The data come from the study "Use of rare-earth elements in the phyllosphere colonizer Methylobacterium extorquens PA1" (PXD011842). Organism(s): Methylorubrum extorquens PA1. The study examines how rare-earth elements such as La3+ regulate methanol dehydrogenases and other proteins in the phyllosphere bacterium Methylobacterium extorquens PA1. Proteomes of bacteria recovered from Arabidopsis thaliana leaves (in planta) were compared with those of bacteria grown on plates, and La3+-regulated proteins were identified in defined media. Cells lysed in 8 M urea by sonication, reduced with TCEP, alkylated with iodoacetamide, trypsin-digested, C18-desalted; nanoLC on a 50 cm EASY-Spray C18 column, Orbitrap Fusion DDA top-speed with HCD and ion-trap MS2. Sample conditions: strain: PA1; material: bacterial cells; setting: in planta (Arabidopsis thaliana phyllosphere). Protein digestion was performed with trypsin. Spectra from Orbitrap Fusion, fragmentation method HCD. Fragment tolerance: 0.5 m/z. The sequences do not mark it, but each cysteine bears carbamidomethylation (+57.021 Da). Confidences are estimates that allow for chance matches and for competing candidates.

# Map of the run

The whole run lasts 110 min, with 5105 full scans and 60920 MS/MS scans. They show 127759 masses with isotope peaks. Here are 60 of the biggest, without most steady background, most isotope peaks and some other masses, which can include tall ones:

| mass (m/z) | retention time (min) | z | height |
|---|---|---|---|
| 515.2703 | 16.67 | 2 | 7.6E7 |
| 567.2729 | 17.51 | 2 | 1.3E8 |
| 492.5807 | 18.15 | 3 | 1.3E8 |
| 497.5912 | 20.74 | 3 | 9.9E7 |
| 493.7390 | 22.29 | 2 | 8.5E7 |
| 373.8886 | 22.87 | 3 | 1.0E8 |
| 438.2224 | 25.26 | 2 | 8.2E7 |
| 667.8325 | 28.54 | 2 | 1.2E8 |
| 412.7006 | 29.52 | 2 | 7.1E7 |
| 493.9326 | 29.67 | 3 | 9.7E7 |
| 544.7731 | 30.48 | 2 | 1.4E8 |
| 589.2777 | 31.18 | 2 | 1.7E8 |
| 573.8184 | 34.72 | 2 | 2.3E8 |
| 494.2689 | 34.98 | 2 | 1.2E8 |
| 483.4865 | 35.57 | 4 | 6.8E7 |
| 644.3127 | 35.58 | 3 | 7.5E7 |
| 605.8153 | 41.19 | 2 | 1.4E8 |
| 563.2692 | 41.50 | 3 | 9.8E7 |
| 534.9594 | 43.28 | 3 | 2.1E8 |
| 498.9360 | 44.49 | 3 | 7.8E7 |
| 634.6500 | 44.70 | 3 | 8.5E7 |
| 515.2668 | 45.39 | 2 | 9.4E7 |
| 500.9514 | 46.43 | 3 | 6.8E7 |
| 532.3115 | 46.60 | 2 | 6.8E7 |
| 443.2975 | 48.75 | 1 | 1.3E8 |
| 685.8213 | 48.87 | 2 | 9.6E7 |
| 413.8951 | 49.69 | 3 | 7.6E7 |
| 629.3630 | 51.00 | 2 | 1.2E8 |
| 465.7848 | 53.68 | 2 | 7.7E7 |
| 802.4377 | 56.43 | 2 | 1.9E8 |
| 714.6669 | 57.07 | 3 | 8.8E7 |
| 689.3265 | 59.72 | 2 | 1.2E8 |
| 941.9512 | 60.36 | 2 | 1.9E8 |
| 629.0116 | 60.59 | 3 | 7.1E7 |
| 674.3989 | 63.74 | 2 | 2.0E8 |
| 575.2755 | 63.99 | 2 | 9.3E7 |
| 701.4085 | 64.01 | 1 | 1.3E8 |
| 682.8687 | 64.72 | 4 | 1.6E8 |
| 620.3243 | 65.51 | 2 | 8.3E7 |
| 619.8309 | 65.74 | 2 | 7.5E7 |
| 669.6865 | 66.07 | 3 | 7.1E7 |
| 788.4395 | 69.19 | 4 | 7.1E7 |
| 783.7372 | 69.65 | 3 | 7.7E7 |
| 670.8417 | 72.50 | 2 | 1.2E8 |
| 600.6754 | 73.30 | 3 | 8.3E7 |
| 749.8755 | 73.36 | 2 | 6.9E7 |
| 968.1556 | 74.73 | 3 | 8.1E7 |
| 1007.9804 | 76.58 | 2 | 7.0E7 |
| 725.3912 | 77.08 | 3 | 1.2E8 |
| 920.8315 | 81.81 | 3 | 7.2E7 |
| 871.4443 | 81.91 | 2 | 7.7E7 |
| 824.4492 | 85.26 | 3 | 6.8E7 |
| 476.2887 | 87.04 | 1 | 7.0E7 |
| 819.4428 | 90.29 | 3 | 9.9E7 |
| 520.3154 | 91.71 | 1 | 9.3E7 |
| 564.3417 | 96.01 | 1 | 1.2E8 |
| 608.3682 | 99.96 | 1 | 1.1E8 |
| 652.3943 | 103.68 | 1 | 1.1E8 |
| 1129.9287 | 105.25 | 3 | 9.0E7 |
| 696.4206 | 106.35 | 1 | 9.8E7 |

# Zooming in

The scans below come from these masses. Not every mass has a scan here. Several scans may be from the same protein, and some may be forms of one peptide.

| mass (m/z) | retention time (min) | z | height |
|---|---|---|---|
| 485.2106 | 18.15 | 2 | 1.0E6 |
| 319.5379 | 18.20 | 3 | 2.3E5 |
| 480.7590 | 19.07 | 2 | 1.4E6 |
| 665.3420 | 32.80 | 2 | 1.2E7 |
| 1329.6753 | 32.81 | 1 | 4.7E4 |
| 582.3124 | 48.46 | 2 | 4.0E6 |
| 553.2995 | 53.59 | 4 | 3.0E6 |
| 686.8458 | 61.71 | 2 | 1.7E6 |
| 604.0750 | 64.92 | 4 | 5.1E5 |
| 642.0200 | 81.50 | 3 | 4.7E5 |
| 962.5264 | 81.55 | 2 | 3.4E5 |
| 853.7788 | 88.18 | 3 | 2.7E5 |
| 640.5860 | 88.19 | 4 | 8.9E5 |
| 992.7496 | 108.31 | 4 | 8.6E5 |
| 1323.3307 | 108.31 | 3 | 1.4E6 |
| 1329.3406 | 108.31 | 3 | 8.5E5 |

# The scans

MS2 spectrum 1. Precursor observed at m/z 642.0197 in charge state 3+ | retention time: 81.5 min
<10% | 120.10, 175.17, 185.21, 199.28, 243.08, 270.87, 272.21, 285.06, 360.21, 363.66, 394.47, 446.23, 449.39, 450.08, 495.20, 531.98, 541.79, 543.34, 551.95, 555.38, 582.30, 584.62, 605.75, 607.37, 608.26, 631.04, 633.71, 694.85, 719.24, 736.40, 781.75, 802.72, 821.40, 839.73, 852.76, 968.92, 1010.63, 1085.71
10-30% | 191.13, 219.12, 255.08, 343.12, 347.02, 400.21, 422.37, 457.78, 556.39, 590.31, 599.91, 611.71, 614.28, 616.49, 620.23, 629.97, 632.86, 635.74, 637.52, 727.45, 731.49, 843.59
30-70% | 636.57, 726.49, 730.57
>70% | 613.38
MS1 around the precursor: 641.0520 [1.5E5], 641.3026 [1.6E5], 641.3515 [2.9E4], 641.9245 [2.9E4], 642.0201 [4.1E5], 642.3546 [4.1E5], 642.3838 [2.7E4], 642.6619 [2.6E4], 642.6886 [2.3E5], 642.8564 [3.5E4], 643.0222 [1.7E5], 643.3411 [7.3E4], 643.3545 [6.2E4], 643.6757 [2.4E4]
Rank 1: M[Oxidation]AQVLGNLAGNLIGGVGAPR (prob. 99%)
Source protein: ATP synthase gamma chain (atpG, A9W2R2, Methylorubrum extorquens)
Peak identities:
m/z 175.17: y1
m/z 272.21: y2
m/z 343.12: y3
m/z 400.21: y4
m/z 556.39: y6
m/z 613.38: y7
m/z 726.49: y8
m/z 839.73: y9
m/z 1010.63: y11
m/z 219.12: b2
m/z 347.02: b3
m/z 446.23: b4
m/z 616.49: b6
m/z 730.57: b7
m/z 843.59: b8
m/z 422.37: b8 2+
m/z 1085.71: b11
m/z 543.34: b11 2+
m/z 599.91: b12 2+
m/z 120.10: a1
m/z 191.13: a2
m/z 614.28: y7 M+1
m/z 727.45: y8 M+1
m/z 731.49: b7 M+1

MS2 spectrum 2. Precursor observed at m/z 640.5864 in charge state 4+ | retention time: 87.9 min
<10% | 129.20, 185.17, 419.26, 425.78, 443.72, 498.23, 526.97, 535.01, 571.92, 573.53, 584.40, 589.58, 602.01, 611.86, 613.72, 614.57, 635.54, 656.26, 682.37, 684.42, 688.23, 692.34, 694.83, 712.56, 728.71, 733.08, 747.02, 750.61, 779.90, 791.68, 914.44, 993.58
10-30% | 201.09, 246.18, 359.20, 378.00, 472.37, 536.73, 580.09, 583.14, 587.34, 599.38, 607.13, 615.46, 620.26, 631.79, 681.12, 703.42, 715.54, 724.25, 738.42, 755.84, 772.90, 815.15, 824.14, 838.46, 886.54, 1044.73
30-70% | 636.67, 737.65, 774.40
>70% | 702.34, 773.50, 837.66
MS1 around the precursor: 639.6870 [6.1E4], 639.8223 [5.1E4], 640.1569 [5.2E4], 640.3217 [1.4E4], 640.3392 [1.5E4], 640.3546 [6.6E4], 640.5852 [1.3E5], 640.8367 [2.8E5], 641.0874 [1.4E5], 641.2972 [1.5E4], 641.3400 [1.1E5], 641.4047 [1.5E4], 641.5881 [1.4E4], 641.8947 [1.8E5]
Rank 1: DIRGNKPVDYPFAAEIADDILAR (prob. 99%)
Source protein: ATP synthase gamma chain (atpG, A9W2R2, Methylorubrum extorquens)
Peak identities:
m/z 246.18: y2
m/z 359.20: y3
m/z 472.37: y4
m/z 587.34: y5
m/z 702.34: y6
m/z 773.50: y7
m/z 886.54: y8
m/z 443.72: y8 2+
m/z 684.42: b6
m/z 498.23: b9 2+
m/z 580.09: b10 2+
m/z 419.26: b11 3+
m/z 737.65: b13 2+
m/z 772.90: b14 2+
m/z 837.66: b15 2+
m/z 1044.73: b19 2+
m/z 692.34: y13-H2O 2+
m/z 993.58: y18-H2O 2+
m/z 201.09: a2
m/z 703.42: y6 M+1
m/z 774.40: y7 M+1

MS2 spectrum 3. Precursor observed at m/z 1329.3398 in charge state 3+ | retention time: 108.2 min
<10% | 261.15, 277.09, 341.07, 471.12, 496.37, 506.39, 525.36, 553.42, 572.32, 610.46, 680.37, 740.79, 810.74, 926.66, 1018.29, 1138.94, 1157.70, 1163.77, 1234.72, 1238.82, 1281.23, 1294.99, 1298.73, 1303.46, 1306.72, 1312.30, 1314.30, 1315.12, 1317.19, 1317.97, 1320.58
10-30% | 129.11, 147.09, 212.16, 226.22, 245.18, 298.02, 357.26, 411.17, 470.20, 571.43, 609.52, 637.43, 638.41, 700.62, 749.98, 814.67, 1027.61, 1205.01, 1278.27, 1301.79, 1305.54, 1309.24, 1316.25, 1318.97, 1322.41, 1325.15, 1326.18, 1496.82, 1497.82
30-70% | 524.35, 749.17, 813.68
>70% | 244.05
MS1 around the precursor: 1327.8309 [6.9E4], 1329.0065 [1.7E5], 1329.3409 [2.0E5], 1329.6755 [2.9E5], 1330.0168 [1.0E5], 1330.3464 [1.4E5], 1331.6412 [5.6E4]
Rank 1: LIPAELPTAEGAAATGAGSDAAM[Oxidation]EFEPNEETILETLLPK isolated at M+2 (prob. 75%); or LIPAELPTAEGASATGAGSDAAMEFEPNEETILETLLPK isolated at M+2 (prob. 10%)
Source protein: ATP synthase gamma chain (atpG, A9W2R2, Methylorubrum extorquens), if the peptide is right
Peak identities (top candidate):
m/z 147.09: y1
m/z 244.05: y2
m/z 357.26: y3
m/z 470.20: y4
m/z 571.43: y5
m/z 926.66: y8
m/z 1027.61: y9
m/z 1496.82: y13
m/z 749.17: y13 2+
m/z 524.35: b5
m/z 637.43: b6
m/z 1163.77: b12
m/z 1234.72: b13
m/z 129.11: y1-H2O
m/z 226.22: y2-H2O
m/z 553.42: y5-H2O
m/z 506.39: b5-H2O
m/z 700.62: y12 2+ or y6
m/z 813.68: y7 or y14 2+
m/z 525.36: b5 M+1
m/z 638.41: b6 M+1
m/z 1497.82: y13 M+1

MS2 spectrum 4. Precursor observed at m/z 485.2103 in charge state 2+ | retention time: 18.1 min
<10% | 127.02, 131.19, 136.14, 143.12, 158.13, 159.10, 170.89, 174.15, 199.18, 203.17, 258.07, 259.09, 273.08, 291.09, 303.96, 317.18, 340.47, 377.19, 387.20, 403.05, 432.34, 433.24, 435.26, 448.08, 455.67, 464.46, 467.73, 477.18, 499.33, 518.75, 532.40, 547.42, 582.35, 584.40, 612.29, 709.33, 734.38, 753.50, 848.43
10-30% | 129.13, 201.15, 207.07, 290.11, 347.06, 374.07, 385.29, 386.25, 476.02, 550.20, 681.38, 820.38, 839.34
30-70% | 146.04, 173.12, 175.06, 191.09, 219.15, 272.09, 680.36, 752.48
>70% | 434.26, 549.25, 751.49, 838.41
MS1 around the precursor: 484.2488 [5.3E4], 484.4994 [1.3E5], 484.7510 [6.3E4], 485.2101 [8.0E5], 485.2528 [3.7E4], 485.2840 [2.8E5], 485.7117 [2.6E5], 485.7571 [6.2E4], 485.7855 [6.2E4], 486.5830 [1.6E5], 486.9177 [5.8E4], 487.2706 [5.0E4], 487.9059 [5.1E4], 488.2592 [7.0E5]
Rank 1: MSAMDSATR (prob. 99%)
Source protein: ATP synthase gamma chain (atpG, A9W2R2, Methylorubrum extorquens)
Peak identities:
m/z 175.06: y1
m/z 434.26: y4
m/z 549.25: y5
m/z 680.36: y6
m/z 751.49: y7
m/z 838.41: y8
m/z 219.15: b2
m/z 290.11: b3
m/z 158.13: y1-NH3
m/z 259.09: y2-NH3
m/z 734.38: y7-NH3
m/z 820.38: y8-H2O
m/z 201.15: b2-H2O
m/z 272.09: b3-H2O
m/z 191.09: a2
m/z 435.26: y4 M+1
m/z 550.20: y5 M+1
m/z 681.38: y6 M+1
m/z 752.48: y7 M+1
m/z 839.34: y8 M+1

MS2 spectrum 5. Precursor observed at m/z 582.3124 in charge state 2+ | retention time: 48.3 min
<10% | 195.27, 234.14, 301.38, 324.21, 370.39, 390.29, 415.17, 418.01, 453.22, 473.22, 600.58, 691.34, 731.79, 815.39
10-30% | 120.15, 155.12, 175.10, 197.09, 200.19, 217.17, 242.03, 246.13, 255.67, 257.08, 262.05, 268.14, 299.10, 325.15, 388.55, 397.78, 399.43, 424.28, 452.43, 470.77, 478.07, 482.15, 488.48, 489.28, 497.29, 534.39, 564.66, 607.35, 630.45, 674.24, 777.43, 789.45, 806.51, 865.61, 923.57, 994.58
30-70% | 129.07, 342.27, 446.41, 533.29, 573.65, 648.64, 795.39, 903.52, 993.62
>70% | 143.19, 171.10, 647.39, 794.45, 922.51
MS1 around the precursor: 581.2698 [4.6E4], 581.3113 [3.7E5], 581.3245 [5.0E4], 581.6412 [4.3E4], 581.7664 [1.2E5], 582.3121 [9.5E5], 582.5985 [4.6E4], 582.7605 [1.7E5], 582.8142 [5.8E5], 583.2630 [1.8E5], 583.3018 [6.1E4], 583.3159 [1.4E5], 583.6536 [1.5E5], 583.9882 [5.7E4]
Rank 1: GLAGAFNSSIAR (prob. 99%)
Source protein: ATP synthase gamma chain (atpG, A9W2R2, Methylorubrum extorquens)
Peak identities:
m/z 175.10: y1
m/z 246.13: y2
m/z 446.41: y4
m/z 533.29: y5
m/z 647.39: y6
m/z 324.21: y6 2+
m/z 794.45: y7
m/z 397.78: y7 2+
m/z 865.61: y8
m/z 922.51: y9
m/z 993.62: y10
m/z 497.29: y10 2+
m/z 171.10: b2
m/z 242.03: b3
m/z 299.10: b4
m/z 143.19: a2
m/z 342.27: a5 or y3-NH3
m/z 777.43: y7-NH3 or a9
m/z 573.65: precursor-H2O 2+
m/z 120.15: imm. F
m/z 795.39: y7 M+1
m/z 923.57: y9 M+1
m/z 994.58: y10 M+1

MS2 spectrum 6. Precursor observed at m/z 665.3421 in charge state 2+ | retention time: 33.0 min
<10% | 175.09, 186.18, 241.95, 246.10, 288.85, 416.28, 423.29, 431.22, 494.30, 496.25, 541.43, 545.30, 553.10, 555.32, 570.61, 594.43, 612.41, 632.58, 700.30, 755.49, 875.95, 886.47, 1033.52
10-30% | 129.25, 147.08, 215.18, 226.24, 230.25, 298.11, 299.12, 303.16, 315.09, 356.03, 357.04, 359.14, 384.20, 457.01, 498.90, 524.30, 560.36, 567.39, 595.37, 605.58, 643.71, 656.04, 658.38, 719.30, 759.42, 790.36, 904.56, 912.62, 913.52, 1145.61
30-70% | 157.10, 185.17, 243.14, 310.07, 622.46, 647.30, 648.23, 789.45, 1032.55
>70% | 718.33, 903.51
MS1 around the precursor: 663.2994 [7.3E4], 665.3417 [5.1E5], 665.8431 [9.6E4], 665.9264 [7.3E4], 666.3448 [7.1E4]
Rank 1: ALLENAASEQGAR (prob. 99%)
Source protein: ATP synthase gamma chain (atpG, A9W2R2, Methylorubrum extorquens)
Peak identities:
m/z 175.09: y1
m/z 246.10: y2
m/z 303.16: y3
m/z 431.22: y4
m/z 560.36: y5
m/z 647.30: y6
m/z 718.33: y7
m/z 789.45: y8
m/z 903.51: y9
m/z 1032.55: y10
m/z 1145.61: y11
m/z 185.17: b2
m/z 541.43: b5
m/z 612.41: b6
m/z 700.30: y7-H2O
m/z 886.47: y9-NH3
m/z 524.30: b5-NH3
m/z 594.43: b6-H2O
m/z 595.37: b6-NH3
m/z 157.10: a2
m/z 648.23: y6 M+1
m/z 719.30: y7 M+1
m/z 790.36: y8 M+1
m/z 904.56: y9 M+1
m/z 1033.52: y10 M+1

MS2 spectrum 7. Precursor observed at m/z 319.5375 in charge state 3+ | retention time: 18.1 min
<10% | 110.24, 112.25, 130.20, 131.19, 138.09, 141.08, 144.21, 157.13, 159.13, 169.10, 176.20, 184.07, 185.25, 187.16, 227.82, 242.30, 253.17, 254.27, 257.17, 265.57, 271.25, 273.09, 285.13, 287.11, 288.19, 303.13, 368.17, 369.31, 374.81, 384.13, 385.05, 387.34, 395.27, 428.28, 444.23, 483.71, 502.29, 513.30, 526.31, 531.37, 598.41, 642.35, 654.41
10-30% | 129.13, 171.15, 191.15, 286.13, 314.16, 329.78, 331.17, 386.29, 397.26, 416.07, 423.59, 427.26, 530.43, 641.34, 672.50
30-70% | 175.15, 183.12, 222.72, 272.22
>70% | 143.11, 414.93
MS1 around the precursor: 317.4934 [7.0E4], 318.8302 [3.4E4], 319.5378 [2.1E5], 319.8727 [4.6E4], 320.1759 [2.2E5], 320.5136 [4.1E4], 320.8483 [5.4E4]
Rank 1: KGLDVLRR (prob. 99%)
Source protein: ATP synthase gamma chain (atpG, A9W2R2, Methylorubrum extorquens)
Peak identities:
m/z 175.15: y1
m/z 331.17: y2
m/z 444.23: y3
m/z 222.72: y3 2+
m/z 272.22: y4 2+
m/z 329.78: y5 2+
m/z 386.29: y6 2+
m/z 414.93: y7 2+
m/z 513.30: b5
m/z 257.17: b5 2+
m/z 157.13: y1-H2O
m/z 427.26: y3-NH3
m/z 169.10: b2-NH3

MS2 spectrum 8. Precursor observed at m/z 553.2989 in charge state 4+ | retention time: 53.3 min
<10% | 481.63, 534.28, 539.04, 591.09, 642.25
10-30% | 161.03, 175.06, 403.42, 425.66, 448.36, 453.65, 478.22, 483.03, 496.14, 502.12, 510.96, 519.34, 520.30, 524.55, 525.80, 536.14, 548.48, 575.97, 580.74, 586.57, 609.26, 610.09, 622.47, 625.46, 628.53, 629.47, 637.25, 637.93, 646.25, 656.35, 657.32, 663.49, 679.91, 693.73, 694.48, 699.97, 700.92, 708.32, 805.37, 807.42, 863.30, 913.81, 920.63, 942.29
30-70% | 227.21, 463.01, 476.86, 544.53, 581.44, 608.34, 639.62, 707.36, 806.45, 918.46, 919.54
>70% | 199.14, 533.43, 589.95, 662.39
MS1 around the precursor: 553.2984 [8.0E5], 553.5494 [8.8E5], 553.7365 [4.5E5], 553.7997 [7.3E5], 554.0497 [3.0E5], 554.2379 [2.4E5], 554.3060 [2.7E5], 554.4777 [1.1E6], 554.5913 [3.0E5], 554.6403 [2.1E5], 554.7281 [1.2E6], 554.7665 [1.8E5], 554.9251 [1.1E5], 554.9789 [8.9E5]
Rank 1: LLTGTGQDRVHLLVVCTGDR (prob. 99%)
Source protein: ATP synthase gamma chain (atpG, A9W2R2, Methylorubrum extorquens)
Peak identities:
m/z 175.06: y1
m/z 448.36: y4
m/z 608.34: y5
m/z 707.36: y6
m/z 806.45: y7
m/z 919.54: y8
m/z 863.30: y15 2+
m/z 913.81: y16 2+
m/z 942.29: y17 2+
m/z 662.39: y18 3+
m/z 227.21: b2
m/z 589.95: b11 2+
m/z 199.14: a2
m/z 609.26: y5 M+1
m/z 708.32: y6 M+1
m/z 807.42: y7 M+1
m/z 920.63: y8 M+1

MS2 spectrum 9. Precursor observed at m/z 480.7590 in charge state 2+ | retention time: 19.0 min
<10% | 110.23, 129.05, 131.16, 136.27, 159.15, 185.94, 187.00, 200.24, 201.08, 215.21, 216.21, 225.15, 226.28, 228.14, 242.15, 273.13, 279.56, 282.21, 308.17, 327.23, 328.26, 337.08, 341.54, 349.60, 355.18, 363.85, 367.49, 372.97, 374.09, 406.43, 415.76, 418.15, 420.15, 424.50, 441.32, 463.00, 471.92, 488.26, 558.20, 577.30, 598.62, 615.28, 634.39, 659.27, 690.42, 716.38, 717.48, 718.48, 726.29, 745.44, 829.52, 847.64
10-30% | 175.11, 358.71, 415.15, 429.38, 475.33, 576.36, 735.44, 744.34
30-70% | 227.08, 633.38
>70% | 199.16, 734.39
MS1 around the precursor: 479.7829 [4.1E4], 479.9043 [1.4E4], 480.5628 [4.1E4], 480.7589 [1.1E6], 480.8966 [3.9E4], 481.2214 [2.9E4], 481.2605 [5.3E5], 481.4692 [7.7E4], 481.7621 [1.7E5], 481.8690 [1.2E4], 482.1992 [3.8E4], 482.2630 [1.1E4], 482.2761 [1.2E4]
Rank 1: LLTGTGQDR (prob. 99%)
Source protein: ATP synthase gamma chain (atpG, A9W2R2, Methylorubrum extorquens)
Peak identities:
m/z 175.11: y1
m/z 418.15: y3
m/z 475.33: y4
m/z 576.36: y5
m/z 633.38: y6
m/z 734.39: y7
m/z 227.08: b2
m/z 328.26: b3
m/z 273.13: y2-NH3
m/z 615.28: y6-H2O
m/z 716.38: y7-H2O
m/z 358.71: y7-H2O 2+
m/z 829.52: y8-H2O
m/z 199.16: a2
m/z 471.92: precursor-H2O 2+
m/z 577.30: y5 M+1
m/z 634.39: y6 M+1
m/z 717.48: y7-H2O M+1
m/z 735.44: y7 M+1

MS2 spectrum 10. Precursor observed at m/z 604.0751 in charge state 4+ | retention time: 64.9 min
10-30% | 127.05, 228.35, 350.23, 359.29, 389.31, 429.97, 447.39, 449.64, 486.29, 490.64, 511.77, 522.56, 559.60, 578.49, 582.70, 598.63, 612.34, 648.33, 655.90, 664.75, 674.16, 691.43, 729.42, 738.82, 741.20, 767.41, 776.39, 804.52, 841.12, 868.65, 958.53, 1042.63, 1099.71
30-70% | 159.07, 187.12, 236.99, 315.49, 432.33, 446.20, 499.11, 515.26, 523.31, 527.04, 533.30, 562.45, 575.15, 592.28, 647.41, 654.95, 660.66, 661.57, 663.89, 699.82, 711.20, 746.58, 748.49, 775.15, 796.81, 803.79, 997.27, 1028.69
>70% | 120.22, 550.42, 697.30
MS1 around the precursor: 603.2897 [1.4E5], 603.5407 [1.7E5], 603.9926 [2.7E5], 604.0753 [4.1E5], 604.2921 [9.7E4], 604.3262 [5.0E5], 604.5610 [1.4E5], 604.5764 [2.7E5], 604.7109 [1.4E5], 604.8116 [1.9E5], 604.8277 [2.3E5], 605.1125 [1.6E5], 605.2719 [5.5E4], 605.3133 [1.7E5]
Compared with scan 5, the neutral mass is about 1249.66 Da heavier. Shared peaks include that scan's y4, y5 and y6.
Rank 1: VHLLVVCTGDRGLAGAFNSSIAR (prob. 99%)
Source protein: ATP synthase gamma chain (atpG, A9W2R2, Methylorubrum extorquens)
Peak identities:
m/z 359.29: y3
m/z 446.20: y4
m/z 533.30: y5
m/z 647.41: y6
m/z 582.70: y12 2+
m/z 660.66: y13 2+
m/z 796.81: y16 2+
m/z 350.23: b3
m/z 562.45: b5
m/z 490.64: b9 2+
m/z 711.20: b13 2+
m/z 775.15: b15 2+
m/z 746.58: y15 2+ or b14 2+
m/z 120.22: imm. F
m/z 648.33: y6 M+1

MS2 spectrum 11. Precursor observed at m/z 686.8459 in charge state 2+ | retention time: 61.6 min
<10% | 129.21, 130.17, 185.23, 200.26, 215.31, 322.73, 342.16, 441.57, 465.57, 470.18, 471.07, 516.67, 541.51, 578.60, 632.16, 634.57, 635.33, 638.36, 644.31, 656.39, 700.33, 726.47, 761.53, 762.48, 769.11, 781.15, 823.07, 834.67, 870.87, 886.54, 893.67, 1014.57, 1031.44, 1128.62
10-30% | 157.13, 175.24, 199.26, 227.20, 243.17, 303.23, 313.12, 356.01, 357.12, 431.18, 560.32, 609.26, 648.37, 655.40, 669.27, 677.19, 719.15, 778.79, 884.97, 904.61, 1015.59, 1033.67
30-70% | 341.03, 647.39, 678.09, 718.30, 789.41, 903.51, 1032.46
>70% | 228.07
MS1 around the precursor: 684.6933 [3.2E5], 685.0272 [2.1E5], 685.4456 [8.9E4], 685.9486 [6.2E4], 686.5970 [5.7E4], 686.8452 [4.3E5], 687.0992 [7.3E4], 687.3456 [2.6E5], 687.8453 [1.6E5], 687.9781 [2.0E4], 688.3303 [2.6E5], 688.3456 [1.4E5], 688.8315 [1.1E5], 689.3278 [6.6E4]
Against scan 6, the neutral mass is about 43.01 Da heavier. Recurring here: scan 6's y3, y4, y5, y6, y7, y8, y9 and y10. Shifted by that mass: that scan's b2 to 228.07, b6 to 655.40.
Rank 1: [Carbamyl]-ALLENAASEQGAR (prob. 80%)
Source protein: ATP synthase gamma chain (atpG, A9W2R2, Methylorubrum extorquens), if the peptide is right
Peak identities:
m/z 175.24: y1
m/z 303.23: y3
m/z 431.18: y4
m/z 560.32: y5
m/z 647.39: y6
m/z 718.30: y7
m/z 789.41: y8
m/z 903.51: y9
m/z 1032.46: y10
m/z 228.07: b2
m/z 341.03: b3
m/z 470.18: b4
m/z 655.40: b6
m/z 726.47: b7
m/z 157.13: y1-H2O
m/z 700.33: y7-H2O
m/z 886.54: y9-NH3
m/z 1014.57: y10-H2O
m/z 1128.62: y11-NH3
m/z 638.36: b6-NH3
m/z 313.12: a3
m/z 678.09: precursor-H2O 2+
m/z 648.37: y6 M+1
m/z 656.39: b6 M+1
m/z 719.15: y7 M+1
m/z 904.61: y9 M+1

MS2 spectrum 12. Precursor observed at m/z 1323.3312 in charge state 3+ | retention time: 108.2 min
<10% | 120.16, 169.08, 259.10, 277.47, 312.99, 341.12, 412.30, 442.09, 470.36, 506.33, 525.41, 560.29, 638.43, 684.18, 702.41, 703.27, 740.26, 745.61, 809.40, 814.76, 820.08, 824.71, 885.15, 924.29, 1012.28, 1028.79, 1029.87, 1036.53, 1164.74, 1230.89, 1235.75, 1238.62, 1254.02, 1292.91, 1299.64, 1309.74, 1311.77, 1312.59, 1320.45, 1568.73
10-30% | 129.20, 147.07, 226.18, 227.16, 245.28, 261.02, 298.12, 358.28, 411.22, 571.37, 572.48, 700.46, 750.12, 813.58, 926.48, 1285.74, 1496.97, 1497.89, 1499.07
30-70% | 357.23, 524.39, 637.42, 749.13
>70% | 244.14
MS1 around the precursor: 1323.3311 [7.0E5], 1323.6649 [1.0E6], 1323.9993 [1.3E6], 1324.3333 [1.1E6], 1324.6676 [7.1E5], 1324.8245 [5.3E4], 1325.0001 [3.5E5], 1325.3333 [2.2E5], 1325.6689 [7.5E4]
Rank 1: LIPAELPTAEGAAATGAGSDAAMEFEPNEETILETLLPK (prob. 90%)
Source protein: ATP synthase gamma chain (atpG, A9W2R2, Methylorubrum extorquens)
Peak identities:
m/z 147.07: y1
m/z 244.14: y2
m/z 357.23: y3
m/z 470.36: y4
m/z 571.37: y5
m/z 700.46: y6
m/z 926.48: y8
m/z 1285.74: y11
m/z 1496.97: y13
m/z 749.13: y13 2+
m/z 524.39: b5
m/z 637.42: b6
m/z 129.20: y1-H2O
m/z 226.18: y2-H2O
m/z 506.33: b5-H2O
m/z 813.58: y7 or y14 2+
m/z 120.16: imm. F
m/z 358.28: y3 M+1
m/z 525.41: b5 M+1
m/z 638.43: b6 M+1
m/z 1497.89: y13 M+1

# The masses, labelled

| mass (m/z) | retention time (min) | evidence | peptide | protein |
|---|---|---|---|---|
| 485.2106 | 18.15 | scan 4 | MSAMDSATR | atpG |
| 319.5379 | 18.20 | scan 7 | KGLDVLRR | atpG |
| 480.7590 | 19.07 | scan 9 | LLTGTGQDR | atpG |
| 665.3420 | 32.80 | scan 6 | ALLENAASEQGAR | atpG |
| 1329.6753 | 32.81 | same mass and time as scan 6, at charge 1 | ALLENAASEQGAR | atpG |
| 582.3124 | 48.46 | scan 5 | GLAGAFNSSIAR | atpG |
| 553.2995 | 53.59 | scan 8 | LLTGTGQDRVHLLVVCTGDR | atpG |
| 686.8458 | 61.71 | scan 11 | [Carbamyl]-ALLENAASEQGAR (uncertain) | atpG, if the peptide is right |
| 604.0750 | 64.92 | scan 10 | VHLLVVCTGDRGLAGAFNSSIAR | atpG |
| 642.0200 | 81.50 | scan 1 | M[Oxidation]AQVLGNLAGNLIGGVGAPR | atpG |
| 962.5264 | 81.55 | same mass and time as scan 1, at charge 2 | M[Oxidation]AQVLGNLAGNLIGGVGAPR | atpG |
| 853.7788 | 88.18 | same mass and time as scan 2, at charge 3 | DIRGNKPVDYPFAAEIADDILAR | atpG |
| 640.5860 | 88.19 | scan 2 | DIRGNKPVDYPFAAEIADDILAR | atpG |
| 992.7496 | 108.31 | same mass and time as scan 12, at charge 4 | LIPAELPTAEGAAATGAGSDAAMEFEPNEETILETLLPK | atpG |
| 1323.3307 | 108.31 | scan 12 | LIPAELPTAEGAAATGAGSDAAMEFEPNEETILETLLPK | atpG |
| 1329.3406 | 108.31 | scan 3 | LIPAELPTAEGAAATGAGSDAAM[Oxidation]EFEPNEETILETLLPK isolated at M+2 (uncertain) | atpG, if the peptide is right |

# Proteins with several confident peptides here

- Scans 1, 2, 4, 5, 6, 7, 8, 9, 10 and 12: 10 peptides of ATP synthase gamma chain (atpG, A9W2R2, Methylorubrum extorquens). These scans cover residues 49-100, 124-131, 142-164, 193-231 and 240-261 of its 296 residues. Scans 3 and 11 may belong here too.